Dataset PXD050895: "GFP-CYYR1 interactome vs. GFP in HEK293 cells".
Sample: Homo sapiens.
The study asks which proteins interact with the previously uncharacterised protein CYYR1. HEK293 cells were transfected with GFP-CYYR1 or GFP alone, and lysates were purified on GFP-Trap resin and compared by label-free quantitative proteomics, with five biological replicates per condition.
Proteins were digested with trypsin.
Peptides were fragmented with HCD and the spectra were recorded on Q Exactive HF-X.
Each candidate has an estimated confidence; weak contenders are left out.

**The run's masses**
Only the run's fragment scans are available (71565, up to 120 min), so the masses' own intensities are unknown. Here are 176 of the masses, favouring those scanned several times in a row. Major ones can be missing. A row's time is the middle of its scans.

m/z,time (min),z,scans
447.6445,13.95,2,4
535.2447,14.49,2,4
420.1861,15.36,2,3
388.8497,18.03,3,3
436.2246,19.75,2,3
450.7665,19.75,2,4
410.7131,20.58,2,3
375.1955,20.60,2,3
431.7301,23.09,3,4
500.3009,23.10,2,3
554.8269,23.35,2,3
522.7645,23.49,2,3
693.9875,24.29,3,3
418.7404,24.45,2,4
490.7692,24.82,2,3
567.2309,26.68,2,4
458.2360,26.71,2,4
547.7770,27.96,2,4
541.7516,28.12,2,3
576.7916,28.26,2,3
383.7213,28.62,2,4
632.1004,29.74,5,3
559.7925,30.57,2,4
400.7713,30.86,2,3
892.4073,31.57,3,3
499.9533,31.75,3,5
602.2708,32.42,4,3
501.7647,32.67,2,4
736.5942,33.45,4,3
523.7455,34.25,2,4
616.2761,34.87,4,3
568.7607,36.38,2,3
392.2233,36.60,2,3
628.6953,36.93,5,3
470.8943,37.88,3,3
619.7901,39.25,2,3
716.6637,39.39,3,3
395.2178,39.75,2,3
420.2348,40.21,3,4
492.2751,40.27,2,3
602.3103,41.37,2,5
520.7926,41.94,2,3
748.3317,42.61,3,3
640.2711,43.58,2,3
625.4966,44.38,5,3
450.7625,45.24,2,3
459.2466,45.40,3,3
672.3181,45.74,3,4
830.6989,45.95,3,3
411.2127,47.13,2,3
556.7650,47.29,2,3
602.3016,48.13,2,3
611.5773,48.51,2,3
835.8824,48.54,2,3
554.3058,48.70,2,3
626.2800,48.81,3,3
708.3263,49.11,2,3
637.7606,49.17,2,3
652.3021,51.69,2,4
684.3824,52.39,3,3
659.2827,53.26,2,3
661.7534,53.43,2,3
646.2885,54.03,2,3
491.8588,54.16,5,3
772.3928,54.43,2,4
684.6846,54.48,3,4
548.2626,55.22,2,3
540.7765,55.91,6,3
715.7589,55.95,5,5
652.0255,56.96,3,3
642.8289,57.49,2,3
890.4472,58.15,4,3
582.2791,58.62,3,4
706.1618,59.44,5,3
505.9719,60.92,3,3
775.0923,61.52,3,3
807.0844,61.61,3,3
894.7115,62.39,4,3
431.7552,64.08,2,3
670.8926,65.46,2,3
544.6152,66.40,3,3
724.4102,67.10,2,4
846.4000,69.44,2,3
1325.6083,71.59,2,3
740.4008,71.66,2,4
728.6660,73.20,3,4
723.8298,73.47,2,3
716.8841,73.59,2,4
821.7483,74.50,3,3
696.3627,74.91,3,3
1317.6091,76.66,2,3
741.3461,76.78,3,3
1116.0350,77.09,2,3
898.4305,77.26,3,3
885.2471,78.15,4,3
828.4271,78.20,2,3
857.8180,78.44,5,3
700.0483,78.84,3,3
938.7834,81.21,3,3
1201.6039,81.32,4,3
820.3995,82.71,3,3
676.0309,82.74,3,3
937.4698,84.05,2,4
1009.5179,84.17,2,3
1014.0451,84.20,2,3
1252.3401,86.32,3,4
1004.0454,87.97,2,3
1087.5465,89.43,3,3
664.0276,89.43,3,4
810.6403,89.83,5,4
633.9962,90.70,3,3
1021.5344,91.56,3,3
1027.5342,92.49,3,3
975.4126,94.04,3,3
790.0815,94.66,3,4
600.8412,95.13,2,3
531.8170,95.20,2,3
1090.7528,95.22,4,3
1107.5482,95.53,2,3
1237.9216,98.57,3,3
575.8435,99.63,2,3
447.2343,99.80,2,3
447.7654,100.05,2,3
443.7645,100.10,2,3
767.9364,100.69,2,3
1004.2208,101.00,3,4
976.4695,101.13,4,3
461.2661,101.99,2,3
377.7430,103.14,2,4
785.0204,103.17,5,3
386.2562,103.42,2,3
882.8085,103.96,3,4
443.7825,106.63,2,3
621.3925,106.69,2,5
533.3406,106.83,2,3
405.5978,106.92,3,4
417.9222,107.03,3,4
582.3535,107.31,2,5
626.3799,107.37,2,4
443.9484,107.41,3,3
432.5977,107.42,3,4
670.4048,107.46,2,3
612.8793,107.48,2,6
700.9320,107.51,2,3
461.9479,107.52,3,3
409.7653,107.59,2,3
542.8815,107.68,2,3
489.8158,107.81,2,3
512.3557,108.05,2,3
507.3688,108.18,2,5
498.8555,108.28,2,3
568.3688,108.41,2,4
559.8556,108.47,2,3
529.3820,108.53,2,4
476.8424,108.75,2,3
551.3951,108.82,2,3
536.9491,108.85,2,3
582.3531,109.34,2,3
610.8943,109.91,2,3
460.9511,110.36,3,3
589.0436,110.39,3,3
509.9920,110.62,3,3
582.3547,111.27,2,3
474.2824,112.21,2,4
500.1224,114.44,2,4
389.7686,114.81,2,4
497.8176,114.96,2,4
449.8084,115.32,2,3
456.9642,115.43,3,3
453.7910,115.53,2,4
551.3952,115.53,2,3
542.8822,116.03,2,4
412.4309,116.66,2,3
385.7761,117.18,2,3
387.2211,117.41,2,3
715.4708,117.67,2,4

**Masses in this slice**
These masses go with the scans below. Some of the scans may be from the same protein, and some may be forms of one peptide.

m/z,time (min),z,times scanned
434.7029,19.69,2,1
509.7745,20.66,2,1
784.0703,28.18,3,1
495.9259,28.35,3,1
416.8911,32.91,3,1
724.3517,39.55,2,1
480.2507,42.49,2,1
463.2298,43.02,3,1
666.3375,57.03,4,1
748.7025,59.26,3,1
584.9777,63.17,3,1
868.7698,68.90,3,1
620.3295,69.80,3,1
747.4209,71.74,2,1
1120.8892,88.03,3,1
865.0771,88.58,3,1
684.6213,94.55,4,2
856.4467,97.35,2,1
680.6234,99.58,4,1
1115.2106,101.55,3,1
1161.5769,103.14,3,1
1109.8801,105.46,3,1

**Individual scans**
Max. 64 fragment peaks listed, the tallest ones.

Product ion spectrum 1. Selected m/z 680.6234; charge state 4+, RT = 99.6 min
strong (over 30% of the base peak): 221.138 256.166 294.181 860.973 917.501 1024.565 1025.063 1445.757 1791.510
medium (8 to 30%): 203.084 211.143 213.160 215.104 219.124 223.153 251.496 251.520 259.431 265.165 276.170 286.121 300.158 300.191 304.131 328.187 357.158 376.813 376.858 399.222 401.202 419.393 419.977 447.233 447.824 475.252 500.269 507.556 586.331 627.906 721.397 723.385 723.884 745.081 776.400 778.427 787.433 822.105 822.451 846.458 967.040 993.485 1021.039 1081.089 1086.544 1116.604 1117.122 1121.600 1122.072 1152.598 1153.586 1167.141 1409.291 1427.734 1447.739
First choice: ALAMTALDVIFKPELLEGIREDFK
Match confidence: secure, 99%
From: Xaa-Arg dipeptidase (PM20D2, Q8IYS1)
Peak annotations:
- y2, 294.181
- y8, 993.485
- y12, 1445.757
- y12^2, 723.385
- y13^2, 787.433
- y14^2, 860.973
- y15^2, 917.501
- y16^2, 967.040
- y17^2, 1024.565
- y18^2, 1081.089
- y19^2, 1116.604
- y20^2, 1167.141
- y20^3, 778.427
- y21^3, 822.105
- b3, 256.166
- y2-H2O, 276.170
- y7-H2O, 846.458
- y12-H2O, 1427.734
- AMT-H2O internal, 286.121
- AMT internal, 304.131
- LDV internal, 328.187
- ALDV internal, 399.222
- TALD internal, 401.202
- DVIF internal, 475.252
- y12^2+i, 723.884
- y17^2+i, 1025.063

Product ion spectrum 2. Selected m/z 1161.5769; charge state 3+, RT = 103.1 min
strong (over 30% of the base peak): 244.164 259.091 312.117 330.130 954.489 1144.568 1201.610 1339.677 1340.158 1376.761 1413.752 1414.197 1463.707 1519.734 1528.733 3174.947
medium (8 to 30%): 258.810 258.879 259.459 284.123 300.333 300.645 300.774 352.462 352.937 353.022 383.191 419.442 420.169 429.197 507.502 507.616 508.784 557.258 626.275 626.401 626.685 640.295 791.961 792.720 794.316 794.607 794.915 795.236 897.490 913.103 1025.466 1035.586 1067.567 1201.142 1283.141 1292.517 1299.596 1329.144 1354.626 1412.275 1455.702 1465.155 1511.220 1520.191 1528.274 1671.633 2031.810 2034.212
First choice: EEAVQTFNYLCDLIESNHPIVLGPNNTNLPK
Match confidence: probable, 90%
From: Importin-5 (IPO5, O00410)
Peak annotations:
- y2, 244.164
- y8, 897.490
- y9, 954.489
- y10, 1067.567
- y19^2, 1035.586
- y21^2, 1144.568
- y22^2, 1201.142
- y24^2, 1339.677
- b2, 259.091
- b3, 330.130
- b4, 429.197
- b5, 557.258
- b3-H2O, 312.117
- b6-H2O, 640.295

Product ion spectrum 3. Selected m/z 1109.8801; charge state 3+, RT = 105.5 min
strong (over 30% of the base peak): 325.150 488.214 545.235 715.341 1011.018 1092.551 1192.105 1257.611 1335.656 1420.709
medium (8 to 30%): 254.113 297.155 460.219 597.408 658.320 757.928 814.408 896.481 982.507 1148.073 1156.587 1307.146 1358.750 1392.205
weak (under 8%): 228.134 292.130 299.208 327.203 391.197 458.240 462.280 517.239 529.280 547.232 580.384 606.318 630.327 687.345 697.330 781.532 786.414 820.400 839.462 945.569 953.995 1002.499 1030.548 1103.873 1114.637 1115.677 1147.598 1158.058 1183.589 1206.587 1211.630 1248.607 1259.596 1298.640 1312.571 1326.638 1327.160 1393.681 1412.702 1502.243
First choice: (-17.03)-QAAAYGLGVMAQYGGDNYRPFCTEALPLLVR
Match confidence: secure, 99%
From: Importin-5 (IPO5, O00410)
Peak annotations:
- y5, 597.408
- y5^2, 299.208
- y7, 781.532
- y10, 1114.637
- y12, 1358.750
- y13^2, 757.928
- y14^2, 839.462
- y15^2, 896.481
- y16^2, 953.995
- y17^2, 982.507
- y18^2, 1011.018
- y19^2, 1092.551
- y20^2, 1156.587
- y21^2, 1192.105
- y22^2, 1257.611
- y23^2, 1307.146
- y24^2, 1335.656
- y25^2, 1392.205
- y26^2, 1420.709
- y27^2, 1502.243
- b3, 254.113
- b4, 325.150
- b5, 488.214
- b6, 545.235
- b7, 658.320
- b8, 715.341
- b9, 814.408
- y5-NH3, 580.384
- y18-NH3^2, 1002.499
- y20-NH3^2, 1148.073
- y21-NH3^2, 1183.589
- y22-H2O^2, 1248.607
- y23-NH3^2, 1298.640
- y24-NH3^2, 1327.160
- b8-H2O, 697.330
- a4, 297.155
- a5, 460.219
- a6, 517.239
- a7, 630.327
- a8, 687.345
- a9, 786.414
- p-H2O^3, 1103.873
- GLG internal, 228.134
- QY internal, 292.130
- GLGV internal, 327.203
- YGLG internal, 391.197

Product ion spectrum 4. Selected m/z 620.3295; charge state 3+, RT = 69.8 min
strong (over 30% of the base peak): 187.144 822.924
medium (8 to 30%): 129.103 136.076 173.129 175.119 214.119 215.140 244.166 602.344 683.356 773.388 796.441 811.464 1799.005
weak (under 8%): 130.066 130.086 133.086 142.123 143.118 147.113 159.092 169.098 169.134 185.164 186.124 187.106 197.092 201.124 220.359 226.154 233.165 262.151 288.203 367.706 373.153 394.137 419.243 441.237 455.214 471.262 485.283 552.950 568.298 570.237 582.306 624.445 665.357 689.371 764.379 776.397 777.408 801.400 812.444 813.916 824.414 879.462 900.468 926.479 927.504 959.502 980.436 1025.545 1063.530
First choice: TIVSERDVYLTYMLR
Match confidence: secure, 99%
From: TraB domain-containing protein (TRABD, Q9H4I3)
Peak annotations:
- y1, 175.119
- y2, 288.203
- y3, 419.243
- y4, 582.306
- y5, 683.356
- y6, 796.441
- y7, 959.502
- y10^2, 665.357
- y12^2, 773.388
- y13^2, 822.924
- y14^2, 879.462
- b2, 215.140
- b7, 801.400
- b8, 900.468
- b9, 1063.530
- y12-H2O^2, 764.379
- y13-H2O^2, 813.916
- a2, 187.144
- VS-H2O internal, 169.098
- VS internal, 187.106
- imm Y, 136.076

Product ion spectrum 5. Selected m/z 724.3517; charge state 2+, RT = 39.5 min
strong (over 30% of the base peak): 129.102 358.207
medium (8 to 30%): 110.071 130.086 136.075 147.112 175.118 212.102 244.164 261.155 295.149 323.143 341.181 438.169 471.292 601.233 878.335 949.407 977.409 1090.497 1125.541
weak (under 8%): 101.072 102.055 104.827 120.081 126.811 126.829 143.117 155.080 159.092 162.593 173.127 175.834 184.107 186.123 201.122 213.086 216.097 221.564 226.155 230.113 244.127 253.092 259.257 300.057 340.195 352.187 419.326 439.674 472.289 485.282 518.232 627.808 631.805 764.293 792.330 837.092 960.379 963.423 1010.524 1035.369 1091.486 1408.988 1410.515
First choice: GGAHDYYNVLPNK
Match confidence: secure, 99%
From: Xaa-Arg dipeptidase (PM20D2, Q8IYS1)
Peak annotations:
- y1, 147.112
- y2, 261.155
- y3, 358.207
- y4, 471.292
- y8, 1010.524
- y9, 1125.541
- y10^2, 631.805
- b4, 323.143
- b5, 438.169
- b6, 601.233
- b7, 764.293
- b8, 878.335
- b8^2, 439.674
- b9, 977.409
- b10, 1090.497
- y1-H2O, 129.102
- y1-NH3, 130.086
- y2-NH3, 244.127
- y3-H2O, 340.195
- y3-NH3, 341.181
- b9-NH3, 960.379
- a4, 295.149
- a9, 949.407
- PN-CO internal, 184.107
- PN internal, 212.102
- HD internal, 253.092
- imm H, 110.071
- imm Y, 136.075

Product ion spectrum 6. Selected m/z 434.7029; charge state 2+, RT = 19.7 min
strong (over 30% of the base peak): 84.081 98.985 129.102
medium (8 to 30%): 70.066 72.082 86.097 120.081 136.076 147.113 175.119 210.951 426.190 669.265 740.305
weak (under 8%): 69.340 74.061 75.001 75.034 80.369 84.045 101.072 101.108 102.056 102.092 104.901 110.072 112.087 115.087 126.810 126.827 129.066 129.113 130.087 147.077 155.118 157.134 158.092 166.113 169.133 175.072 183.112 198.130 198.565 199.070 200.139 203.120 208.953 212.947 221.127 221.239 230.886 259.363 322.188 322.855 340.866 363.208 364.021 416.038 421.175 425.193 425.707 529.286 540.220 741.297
First choice: KAEDCFR
Match confidence: secure, 99%
From: Xaa-Arg dipeptidase (PM20D2, Q8IYS1)
Peak annotations:
- y1, 175.119
- y2, 322.188
- y3, 425.193
- y4, 540.220
- y5, 669.265
- y6, 740.305
- b2, 200.139
- y1-NH3, 158.092
- b2-NH3, 183.112
- a1, 101.108
- p-NH3^2, 426.190
- imm E-H2O, 84.045
- imm K-NH3, 84.081
- imm E, 102.056
- imm R-NH3, 112.087
- imm F, 120.081
- imm R, 129.113

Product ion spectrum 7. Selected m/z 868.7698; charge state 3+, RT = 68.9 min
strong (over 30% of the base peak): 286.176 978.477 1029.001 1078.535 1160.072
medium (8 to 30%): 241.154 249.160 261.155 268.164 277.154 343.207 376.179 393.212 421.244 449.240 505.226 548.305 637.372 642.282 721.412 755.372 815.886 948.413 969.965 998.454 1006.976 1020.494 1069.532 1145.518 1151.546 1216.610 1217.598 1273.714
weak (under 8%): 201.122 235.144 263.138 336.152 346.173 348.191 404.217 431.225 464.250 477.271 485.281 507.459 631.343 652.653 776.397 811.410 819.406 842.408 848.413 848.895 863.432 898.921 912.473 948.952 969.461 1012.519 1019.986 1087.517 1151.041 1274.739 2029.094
First choice: TALYVTPLDRVTEFGGELHEDGGK
Match confidence: secure, 99%
From: CGG triplet repeat-binding protein 1 (CGGBP1, Q9UFW8)
Peak annotations:
- y3, 261.155
- y4, 376.179
- y5, 505.226
- y6, 642.282
- y7, 755.372
- y10, 998.454
- y11, 1145.518
- y15^2, 815.886
- y18^2, 978.477
- y19^2, 1029.001
- y20^2, 1078.535
- y21^2, 1160.072
- y22^2, 1216.610
- y22^3, 811.410
- b3, 286.176
- b4, 449.240
- b5, 548.305
- y18-NH3^2, 969.965
- y19-H2O^2, 1019.986
- y19-NH3^2, 1020.494
- y20-H2O^2, 1069.532
- y21-NH3^2, 1151.546
- b3-H2O, 268.164
- b4-H2O, 431.225
- b6-H2O, 631.343
- a4, 421.244
- VT internal, 201.122
- YV-CO internal, 235.144
- LY-CO internal, 249.160
- YV internal, 263.138
- LY internal, 277.154
- ALY internal, 348.191
- LYVT internal, 477.271

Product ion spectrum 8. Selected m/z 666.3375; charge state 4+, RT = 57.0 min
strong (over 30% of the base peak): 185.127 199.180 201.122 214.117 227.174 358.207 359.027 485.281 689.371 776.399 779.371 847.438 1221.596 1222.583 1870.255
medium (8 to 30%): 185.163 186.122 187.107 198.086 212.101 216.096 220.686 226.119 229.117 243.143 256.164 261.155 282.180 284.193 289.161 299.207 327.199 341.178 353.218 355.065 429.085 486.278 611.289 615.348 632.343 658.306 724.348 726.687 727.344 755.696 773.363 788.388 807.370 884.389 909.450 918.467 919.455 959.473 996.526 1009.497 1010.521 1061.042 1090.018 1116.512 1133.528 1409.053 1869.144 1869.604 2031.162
Against scan 5, the neutral mass is about 1214.63 Da heavier. Shared peaks include scan 5's y2, y3 and y8.
First choice: AAALASGCTVEIKGGAHDYYNVLPNK
Match confidence: probable, 90%
From: Xaa-Arg dipeptidase (PM20D2, Q8IYS1)
Peak annotations:
- y2, 261.155
- y3, 358.207
- y8, 1010.521
- y13^2, 724.348
- y14^2, 788.388
- y16^2, 909.450
- y18^2, 1009.497
- y19^2, 1061.042
- y20^3, 726.687
- y21^3, 755.696
- y22^3, 779.371
- b3, 214.117
- b4, 327.199
- b6, 485.281
- y2-H2O, 243.143
- y3-NH3, 341.178
- y11-H2O^2, 658.306
- a3, 186.122
- a4, 299.207
- ASG-H2O internal, 198.086
- ASG internal, 216.096
- AAL internal, 256.164

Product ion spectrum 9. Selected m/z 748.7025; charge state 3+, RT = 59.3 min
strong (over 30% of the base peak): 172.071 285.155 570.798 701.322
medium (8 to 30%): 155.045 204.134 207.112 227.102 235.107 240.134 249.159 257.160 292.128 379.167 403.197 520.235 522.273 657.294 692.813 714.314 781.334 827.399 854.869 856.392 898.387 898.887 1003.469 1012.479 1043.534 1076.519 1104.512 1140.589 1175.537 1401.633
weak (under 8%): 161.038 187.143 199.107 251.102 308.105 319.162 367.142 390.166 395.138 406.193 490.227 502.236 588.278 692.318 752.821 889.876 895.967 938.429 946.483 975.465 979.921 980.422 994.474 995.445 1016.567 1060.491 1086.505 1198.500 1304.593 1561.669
First choice: AAREECPVFTPPGGETLDQVK
Match confidence: probable, 90%
From: Fructose-2,6-bisphosphatase TIGAR (TIGAR, Q9NQ88)
Peak annotations:
- y9, 946.483
- y10, 1043.534
- y10^2, 522.273
- y11, 1140.589
- y11^2, 570.798
- b7^2, 379.167
- b8, 856.392
- b9, 1003.469
- b9^2, 502.236
- b10, 1104.512
- b10-H2O, 1086.505
- a9, 975.465
- a10, 1076.519
Likely also present: GNLYSFGCPEYGQLGHNSDGK, charge 3, m/z 748.33; its peaks: b2 172.071, y2 204.134, b3 285.155, y3 319.162, y4 406.193, y5 520.235, y6 657.294, y7 714.314, y8 827.399, y10 1012.479, y11 1175.537, y13 1401.633, y15 1561.669

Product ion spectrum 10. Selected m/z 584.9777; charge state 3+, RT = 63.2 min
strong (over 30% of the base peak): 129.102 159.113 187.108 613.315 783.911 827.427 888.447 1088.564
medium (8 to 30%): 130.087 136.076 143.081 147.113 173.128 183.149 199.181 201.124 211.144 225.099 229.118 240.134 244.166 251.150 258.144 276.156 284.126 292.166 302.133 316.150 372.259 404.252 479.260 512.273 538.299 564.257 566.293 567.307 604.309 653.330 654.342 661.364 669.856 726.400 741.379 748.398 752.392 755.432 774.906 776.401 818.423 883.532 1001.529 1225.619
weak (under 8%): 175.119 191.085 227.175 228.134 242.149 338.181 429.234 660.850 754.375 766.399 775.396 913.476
First choice: VSDILHSIFSSYKEK
Match confidence: secure, 99%
From: Importin-5 (IPO5, O00410)
Peak annotations:
- y1, 147.113
- y2, 276.156
- y3, 404.252
- y4, 567.307
- y5, 654.342
- y6, 741.379
- y7, 888.447
- y8, 1001.529
- y9, 1088.564
- y10, 1225.619
- y10^2, 613.315
- y11^2, 669.856
- y12^2, 726.400
- y13^2, 783.911
- y14^2, 827.427
- b2, 187.108
- b3, 302.133
- b7, 752.392
- y1-H2O, 129.102
- y1-NH3, 130.087
- y2-H2O, 258.144
- y10-H2O^2, 604.309
- y11-H2O^2, 660.850
- y13-H2O^2, 774.906
- y13-NH3^2, 775.396
- y14-H2O^2, 818.423
- b3-H2O, 284.126
- a2, 159.113
- SI-CO internal, 173.128
- IL-CO internal, 199.181
- SI internal, 201.124
- HS internal, 225.099
- IL internal, 227.175
- DI internal, 229.118
- LH internal, 251.150
- YK internal, 292.166
- SDI internal, 316.150
- LHS internal, 338.181
- SDIL internal, 429.234
- DILH internal, 479.260
- imm Y, 136.076

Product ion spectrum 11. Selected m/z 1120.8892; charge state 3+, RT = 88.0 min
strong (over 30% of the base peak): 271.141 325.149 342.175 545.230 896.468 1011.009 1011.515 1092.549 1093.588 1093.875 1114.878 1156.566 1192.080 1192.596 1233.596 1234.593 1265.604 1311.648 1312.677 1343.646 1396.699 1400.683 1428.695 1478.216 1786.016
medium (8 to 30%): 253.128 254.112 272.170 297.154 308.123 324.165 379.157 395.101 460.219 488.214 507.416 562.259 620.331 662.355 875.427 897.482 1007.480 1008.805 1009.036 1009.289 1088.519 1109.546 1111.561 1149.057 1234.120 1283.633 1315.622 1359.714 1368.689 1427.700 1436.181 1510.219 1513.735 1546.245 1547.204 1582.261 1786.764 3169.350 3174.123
Compared with scan 3, the neutral mass is about 33.03 Da heavier. The peaks in common include that scan's y15^2, y18^2, y19^2, y20^2 and y21^2.
First choice: QAAAYGLGVM(+15.99)AQYGGDNYRPFCTEALPLLVR
Match confidence: probable, 90%
From: Importin-5 (IPO5, O00410)
Peak annotations:
- y15^2, 896.468
- y18^2, 1011.009
- y19^2, 1092.549
- y20^2, 1156.566
- y21^2, 1192.080
- y22^2, 1265.604
- y24^2, 1343.646
- y26^2, 1428.695
- y27^2, 1510.219
- b3, 271.141
- b4, 342.175
- b6, 562.259
- y22-CH4SO^2, 1233.596
- y24-CH4SO^2, 1311.648
- y26-CH4SO^2, 1396.699
- b3-H2O, 253.128
- b3-NH3, 254.112
- b4-H2O, 324.165
- b4-NH3, 325.149
- b5-NH3, 488.214
- b6-NH3, 545.230
- p-H2O^3, 1114.878
- y18^2+i, 1011.515

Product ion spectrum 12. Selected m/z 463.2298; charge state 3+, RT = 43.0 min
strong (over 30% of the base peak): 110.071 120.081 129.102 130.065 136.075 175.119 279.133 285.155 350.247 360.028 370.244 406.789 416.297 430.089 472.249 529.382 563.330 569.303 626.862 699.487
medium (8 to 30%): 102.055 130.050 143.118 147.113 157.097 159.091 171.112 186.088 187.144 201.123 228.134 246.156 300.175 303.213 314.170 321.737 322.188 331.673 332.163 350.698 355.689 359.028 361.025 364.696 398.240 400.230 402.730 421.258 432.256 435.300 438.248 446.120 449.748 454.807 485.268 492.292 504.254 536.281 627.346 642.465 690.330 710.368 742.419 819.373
First choice: FRAEWEPPEAR
Match confidence: secure, 99%
From: Xaa-Arg dipeptidase (PM20D2, Q8IYS1)
Peak annotations:
- y1, 175.119
- y2, 246.156
- y4, 472.249
- y5, 569.303
- y5^2, 285.155
- b4, 504.254
- b5, 690.330
- b6, 819.373
- imm E, 102.055
- imm F, 120.081
- imm W, 159.091

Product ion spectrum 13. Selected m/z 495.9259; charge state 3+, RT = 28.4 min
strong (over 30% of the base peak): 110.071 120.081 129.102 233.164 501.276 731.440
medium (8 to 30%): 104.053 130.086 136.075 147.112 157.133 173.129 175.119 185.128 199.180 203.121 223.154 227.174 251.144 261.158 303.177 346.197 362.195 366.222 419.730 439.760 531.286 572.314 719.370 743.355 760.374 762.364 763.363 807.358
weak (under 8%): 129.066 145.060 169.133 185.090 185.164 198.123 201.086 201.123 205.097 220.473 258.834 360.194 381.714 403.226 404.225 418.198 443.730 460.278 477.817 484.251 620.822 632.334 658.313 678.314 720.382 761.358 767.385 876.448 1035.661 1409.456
First choice: HIKEAGMFAPTQR
Match confidence: secure, 99%
From: Choline-phosphate cytidylyltransferase A (PCYT1A, P49585)
Peak annotations:
- y1, 175.119
- y2, 303.177
- y3, 404.225
- y4, 501.276
- y4^2, 251.144
- y5, 572.314
- y6^2, 360.194
- b7, 767.385
- y4-NH3, 484.251
- a2, 223.154
- imm M, 104.053
- imm H, 110.071
- imm F, 120.081

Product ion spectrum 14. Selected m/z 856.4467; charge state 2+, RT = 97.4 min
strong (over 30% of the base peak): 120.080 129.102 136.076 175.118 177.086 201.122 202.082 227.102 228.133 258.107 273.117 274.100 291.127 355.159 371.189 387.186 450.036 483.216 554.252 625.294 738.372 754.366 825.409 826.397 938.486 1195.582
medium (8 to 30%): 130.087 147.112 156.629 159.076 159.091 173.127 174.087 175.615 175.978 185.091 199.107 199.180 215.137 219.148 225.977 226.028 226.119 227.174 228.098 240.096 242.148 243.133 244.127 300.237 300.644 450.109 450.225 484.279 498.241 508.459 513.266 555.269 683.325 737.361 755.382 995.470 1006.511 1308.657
First choice: LSPEQQAAIQELLNSA
Match confidence: secure, 99%
From: Importin-5 (IPO5, O00410)
Peak annotations:
- y2, 177.086
- y3, 291.127
- b2, 201.122
- b5, 555.269
- b6, 683.325
- b7, 754.366
- b8, 825.409
- b9, 938.486
- b11, 1195.582
- b12, 1308.657
- y2-H2O, 159.076
- y3-H2O, 273.117
- y3-NH3, 274.100
- y4-NH3, 387.186
- a2, 173.127
- PEQ internal, 355.159
- IQE internal, 371.189
- PEQQ internal, 483.216
- PEQQA internal, 554.252

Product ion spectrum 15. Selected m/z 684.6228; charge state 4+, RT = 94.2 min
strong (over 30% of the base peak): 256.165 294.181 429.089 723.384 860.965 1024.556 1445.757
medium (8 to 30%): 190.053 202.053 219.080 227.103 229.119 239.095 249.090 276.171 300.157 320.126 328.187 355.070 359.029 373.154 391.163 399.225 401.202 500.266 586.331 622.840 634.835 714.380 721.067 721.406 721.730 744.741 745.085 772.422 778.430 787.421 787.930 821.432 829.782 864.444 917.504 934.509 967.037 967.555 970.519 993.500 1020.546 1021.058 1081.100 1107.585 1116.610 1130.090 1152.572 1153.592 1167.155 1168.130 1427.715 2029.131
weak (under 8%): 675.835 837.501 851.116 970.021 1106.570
Against scan 1, this peptide measures about 16.00 Da heavier. The peaks in common include that scan's y14^2, y15^2, y16^2, y17^2, y18^2, y19^2, y20^2 and y20^3.
First choice: ALAM(+15.99)TALDVIFKPELLEGIREDFK
Match confidence: secure, 99%
From: Xaa-Arg dipeptidase (PM20D2, Q8IYS1)
Peak annotations:
- y2, 294.181
- y7, 864.444
- y8, 993.500
- y9, 1106.570
- y12, 1445.757
- y12^2, 723.384
- y13^2, 787.421
- y14^2, 860.965
- y15^2, 917.504
- y16^2, 967.037
- y17^2, 1024.556
- y18^2, 1081.100
- y18^3, 721.067
- y19^2, 1116.610
- y19^3, 744.741
- y20^2, 1167.155
- y20^3, 778.430
- y22^3, 851.116
- b3, 256.165
- y2-H2O, 276.171
- y12-H2O^2, 714.380
- AM(+15.99) internal, 219.080
- PE internal, 227.103
- LD internal, 229.119
- M(+15.99)T internal, 249.090
- AM(+15.99)T internal, 320.126
- LDV internal, 328.187
- AM(+15.99)TA internal, 391.163
- ALDV internal, 399.225
- TALD internal, 401.202
- y18^3+i, 721.406
- y13^2+i, 787.930

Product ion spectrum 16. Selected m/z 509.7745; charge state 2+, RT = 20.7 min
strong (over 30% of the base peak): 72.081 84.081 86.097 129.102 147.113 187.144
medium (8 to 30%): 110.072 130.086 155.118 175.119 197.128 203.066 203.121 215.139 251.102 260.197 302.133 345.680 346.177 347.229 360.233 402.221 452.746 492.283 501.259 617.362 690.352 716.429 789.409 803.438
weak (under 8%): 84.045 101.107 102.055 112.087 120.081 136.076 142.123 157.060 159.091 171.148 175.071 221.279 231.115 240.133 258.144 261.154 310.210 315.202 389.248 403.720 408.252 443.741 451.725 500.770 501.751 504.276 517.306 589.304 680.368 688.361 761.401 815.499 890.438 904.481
First choice: KEEIKDEK
Match confidence: probable, 90%
From: Caldesmon (CALD1, Q05682)
Peak annotations:
- y1, 147.113
- y6, 761.401
- y7, 890.438
- b2, 258.144
- y1-H2O, 129.102
- y1-NH3, 130.086
- b2-H2O, 240.133
- a1, 101.107
- p-H2O^2, 500.770
- p-NH3^2, 501.259
- imm E-H2O, 84.045
- imm K-NH3, 84.081
- imm L/I, 86.097
- imm E, 102.055

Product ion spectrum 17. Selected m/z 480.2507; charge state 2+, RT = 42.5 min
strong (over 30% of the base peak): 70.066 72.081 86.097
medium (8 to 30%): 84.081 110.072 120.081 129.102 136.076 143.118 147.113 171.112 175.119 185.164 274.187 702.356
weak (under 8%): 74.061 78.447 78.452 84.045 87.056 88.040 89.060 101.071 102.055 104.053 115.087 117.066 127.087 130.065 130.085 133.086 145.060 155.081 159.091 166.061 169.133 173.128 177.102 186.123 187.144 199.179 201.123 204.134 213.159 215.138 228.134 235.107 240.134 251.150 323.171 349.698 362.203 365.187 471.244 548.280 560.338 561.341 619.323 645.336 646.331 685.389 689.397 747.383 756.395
First choice: GSLGPWGTGK
Match confidence: secure, 99%
From: SH3 and PX domain-containing protein 2B (SH3PXD2B, A1X283)
Peak annotations:
- y1, 147.113
- y2, 204.134
- y4, 362.203
- y5, 548.280
- y6, 645.336
- y6^2, 323.171
- y7, 702.356
- b2, 145.060
- y1-H2O, 129.102
- y1-NH3, 130.085
- y2-H2O, 186.123
- b3-H2O, 240.134
- a2, 117.066
- p-H2O^2, 471.244
- imm P, 70.066
- imm T, 74.061
- imm K-NH3, 84.081
- imm L/I, 86.097
- imm W, 159.091

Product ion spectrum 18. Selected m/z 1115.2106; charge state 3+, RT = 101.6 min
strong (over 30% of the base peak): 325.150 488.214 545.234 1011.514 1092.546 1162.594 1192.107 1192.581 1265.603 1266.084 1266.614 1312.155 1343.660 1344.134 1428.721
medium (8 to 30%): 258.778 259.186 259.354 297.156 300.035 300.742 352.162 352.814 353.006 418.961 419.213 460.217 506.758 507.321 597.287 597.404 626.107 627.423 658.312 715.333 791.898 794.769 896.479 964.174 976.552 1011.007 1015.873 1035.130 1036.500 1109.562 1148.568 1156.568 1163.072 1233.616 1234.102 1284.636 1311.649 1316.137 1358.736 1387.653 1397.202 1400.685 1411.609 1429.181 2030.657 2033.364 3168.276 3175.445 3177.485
Relative to scan 3, the neutral mass is about 15.99 Da heavier. Shared peaks include scan 3's b8, y5, y12, y15^2, y18^2, y19^2, y20^2 and y21^2. Shifted by that mass, divided by the ion's charge: that scan's y22^2 to 1265.603, y24^2 to 1343.660, y26^2 to 1428.721.
First choice: (-17.03)-QAAAYGLGVM(+15.99)AQYGGDNYRPFCTEALPLLVR
Match confidence: probable, 90%
From: Importin-5 (IPO5, O00410)
Peak annotations:
- y5, 597.404
- y12, 1358.736
- y15^2, 896.479
- y18^2, 1011.007
- y19^2, 1092.546
- y20^2, 1156.568
- y21^2, 1192.107
- y22^2, 1265.603
- y24^2, 1343.660
- y26^2, 1428.721
- b4, 325.150
- b5, 488.214
- b6, 545.234
- b7, 658.312
- b8, 715.333
- y22-CH4SO^2, 1233.616
- y24-CH4SO^2, 1311.649
- a4, 297.156
- a5, 460.217
- y18^2+i, 1011.514
- y24-CH4SO^2+i, 1312.155

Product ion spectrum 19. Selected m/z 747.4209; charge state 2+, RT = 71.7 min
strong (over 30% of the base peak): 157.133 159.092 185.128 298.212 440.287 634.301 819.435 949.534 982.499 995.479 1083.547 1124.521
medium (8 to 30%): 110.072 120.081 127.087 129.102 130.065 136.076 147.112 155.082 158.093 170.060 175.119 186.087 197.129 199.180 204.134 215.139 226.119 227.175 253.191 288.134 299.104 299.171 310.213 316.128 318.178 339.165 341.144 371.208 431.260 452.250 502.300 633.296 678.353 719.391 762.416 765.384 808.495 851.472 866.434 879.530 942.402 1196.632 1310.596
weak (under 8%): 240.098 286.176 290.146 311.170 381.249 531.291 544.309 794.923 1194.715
First choice: ALLITYGPYAINGK
Match confidence: secure, 99%
From: Methyltransferase-like 26 (METTL26, Q96S19)
Peak annotations:
- y1, 147.112
- y2, 204.134
- y3, 318.178
- y4, 431.260
- y5, 502.300
- y7, 762.416
- y8, 819.435
- y9, 982.499
- y10, 1083.547
- y11, 1196.632
- b2, 185.128
- b3, 298.212
- y1-H2O, 129.102
- a2, 157.133
- AIN internal, 299.171
- imm Y, 136.076
Likely also present: ALWEETSFQLDR, charge 2, m/z 747.86; its peaks: y1 175.119, y2 290.146, b3 371.208, y4 531.291, y5 678.353, y6 765.384, y7 866.434, y8 995.479, y9 1124.521, y10 1310.596

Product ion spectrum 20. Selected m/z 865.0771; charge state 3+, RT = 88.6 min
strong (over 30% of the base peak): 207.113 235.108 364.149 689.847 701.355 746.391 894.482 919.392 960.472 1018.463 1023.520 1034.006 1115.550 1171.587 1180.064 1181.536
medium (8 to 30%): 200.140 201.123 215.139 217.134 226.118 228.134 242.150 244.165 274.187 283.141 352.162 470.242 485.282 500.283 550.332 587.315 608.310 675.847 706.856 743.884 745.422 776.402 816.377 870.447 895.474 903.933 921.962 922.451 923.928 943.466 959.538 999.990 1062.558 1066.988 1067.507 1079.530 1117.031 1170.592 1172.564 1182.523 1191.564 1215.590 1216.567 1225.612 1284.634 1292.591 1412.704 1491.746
First choice: YAEYFLRPMLQYVCDNSPEVR
Match confidence: secure, 99%
From: Importin-5 (IPO5, O00410)
Peak annotations:
- y2, 274.187
- y4, 500.283
- y5, 587.315
- y6, 701.355
- y7, 816.377
- y8, 919.392
- y9, 1018.463
- y10, 1181.536
- y15^2, 903.933
- y16^2, 960.472
- y17^2, 1034.006
- y18^2, 1115.550
- y19^2, 1180.064
- y20^2, 1215.590
- b2, 235.108
- b3, 364.149
- b7, 943.466
- b10, 1284.634
- b11, 1412.704
- b11^2, 706.856
- a2, 207.113
- LQ internal, 242.150
- PMLQ internal, 470.242

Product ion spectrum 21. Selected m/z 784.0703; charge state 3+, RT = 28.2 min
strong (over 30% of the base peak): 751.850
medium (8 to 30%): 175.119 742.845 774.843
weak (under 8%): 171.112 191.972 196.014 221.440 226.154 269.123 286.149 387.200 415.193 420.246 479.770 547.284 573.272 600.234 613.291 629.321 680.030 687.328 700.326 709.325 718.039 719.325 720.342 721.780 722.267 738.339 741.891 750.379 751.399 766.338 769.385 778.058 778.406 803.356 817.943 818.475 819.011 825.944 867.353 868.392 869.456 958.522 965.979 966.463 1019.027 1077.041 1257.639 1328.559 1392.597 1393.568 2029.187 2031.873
First choice: TPDGNKSPAPKPSDLRPGDVSSK
Match confidence: probable, 90%
From: Caldesmon (CALD1, Q05682)
Peak annotations:
- y4, 420.246
- y9, 958.522
- y9^2, 479.770
- y12, 1257.639
- y12^2, 629.321
- y14^2, 741.891
- y16^2, 825.944
- y17^2, 869.456
- y20^2, 1019.027
- y21^3, 718.039
- b6, 613.291
- b7, 700.326
- b11^2, 547.284
- b19^2, 965.979
- a2, 171.112
- p-H2O^3, 778.058
- p-NH3^3, 778.406

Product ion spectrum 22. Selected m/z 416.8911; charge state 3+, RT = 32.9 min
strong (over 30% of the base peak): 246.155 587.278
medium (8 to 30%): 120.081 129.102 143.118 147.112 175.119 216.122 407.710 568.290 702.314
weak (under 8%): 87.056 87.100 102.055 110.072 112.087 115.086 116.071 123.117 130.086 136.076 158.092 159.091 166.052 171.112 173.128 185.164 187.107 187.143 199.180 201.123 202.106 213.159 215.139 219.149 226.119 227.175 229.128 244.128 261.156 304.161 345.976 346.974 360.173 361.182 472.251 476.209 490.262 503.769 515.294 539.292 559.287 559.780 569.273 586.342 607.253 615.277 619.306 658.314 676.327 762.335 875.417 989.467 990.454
First choice: IEERAEFLNK
Match confidence: secure, 99%
From: Caldesmon (CALD1, Q05682)
Peak annotations:
- y1, 147.112
- y2, 261.156
- y8^2, 503.769
- y9^2, 568.290
- b7, 875.417
- y1-H2O, 129.102
- y1-NH3, 130.086
- y2-NH3, 244.128
- y9-H2O^2, 559.287
- y9-NH3^2, 559.780
- a2, 215.139
- imm N, 87.056
- imm E, 102.055
- imm R-NH3, 112.087
- imm F, 120.081

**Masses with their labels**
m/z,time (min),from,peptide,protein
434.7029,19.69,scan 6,KAEDCFR,PM20D2
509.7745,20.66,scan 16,KEEIKDEK,CALD1
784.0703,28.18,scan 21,TPDGNKSPAPKPSDLRPGDVSSK,CALD1
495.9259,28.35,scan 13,HIKEAGMFAPTQR,PCYT1A
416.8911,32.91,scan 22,IEERAEFLNK,CALD1
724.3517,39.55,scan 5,GGAHDYYNVLPNK,PM20D2
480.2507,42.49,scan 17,GSLGPWGTGK,SH3PXD2B
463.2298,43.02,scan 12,FRAEWEPPEAR,PM20D2
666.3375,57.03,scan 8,AAALASGCTVEIKGGAHDYYNVLPNK,PM20D2
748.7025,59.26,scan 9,AAREECPVFTPPGGETLDQVK,TIGAR
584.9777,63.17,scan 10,VSDILHSIFSSYKEK,IPO5
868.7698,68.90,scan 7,TALYVTPLDRVTEFGGELHEDGGK,CGGBP1
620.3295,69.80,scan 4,TIVSERDVYLTYMLR,TRABD
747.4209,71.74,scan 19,ALLITYGPYAINGK,METTL26
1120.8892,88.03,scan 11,QAAAYGLGVM(+15.99)AQYGGDNYRPFCTEALPLLVR,IPO5
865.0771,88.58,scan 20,YAEYFLRPMLQYVCDNSPEVR,IPO5
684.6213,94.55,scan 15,ALAM(+15.99)TALDVIFKPELLEGIREDFK,PM20D2
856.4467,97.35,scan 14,LSPEQQAAIQELLNSA,IPO5
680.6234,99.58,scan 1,ALAMTALDVIFKPELLEGIREDFK,PM20D2
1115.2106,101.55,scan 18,(-17.03)-QAAAYGLGVM(+15.99)AQYGGDNYRPFCTEALPLLVR,IPO5
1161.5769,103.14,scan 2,EEAVQTFNYLCDLIESNHPIVLGPNNTNLPK,IPO5
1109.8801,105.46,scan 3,(-17.03)-QAAAYGLGVMAQYGGDNYRPFCTEALPLLVR,IPO5

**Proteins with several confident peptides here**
- Scans 1, 5, 6, 8, 12 and 15: 5 peptides of Xaa-Arg dipeptidase (PM20D2, Q8IYS1). These scans cover residues 87-97, 289-321 and 400-423 of its 436 residues.
- Scans 2, 3, 10, 11, 14, 18 and 20: 5 peptides of Importin-5 (IPO5, O00410). These scans cover residues 842-856, 902-953, 1007-1037 and 1082-1097 of its 1097 residues.
- Scans 16, 21 and 22: 3 peptides of Caldesmon (CALD1, Q05682). These scans cover residues 460-467, 646-655 and 753-775 of its 793 residues.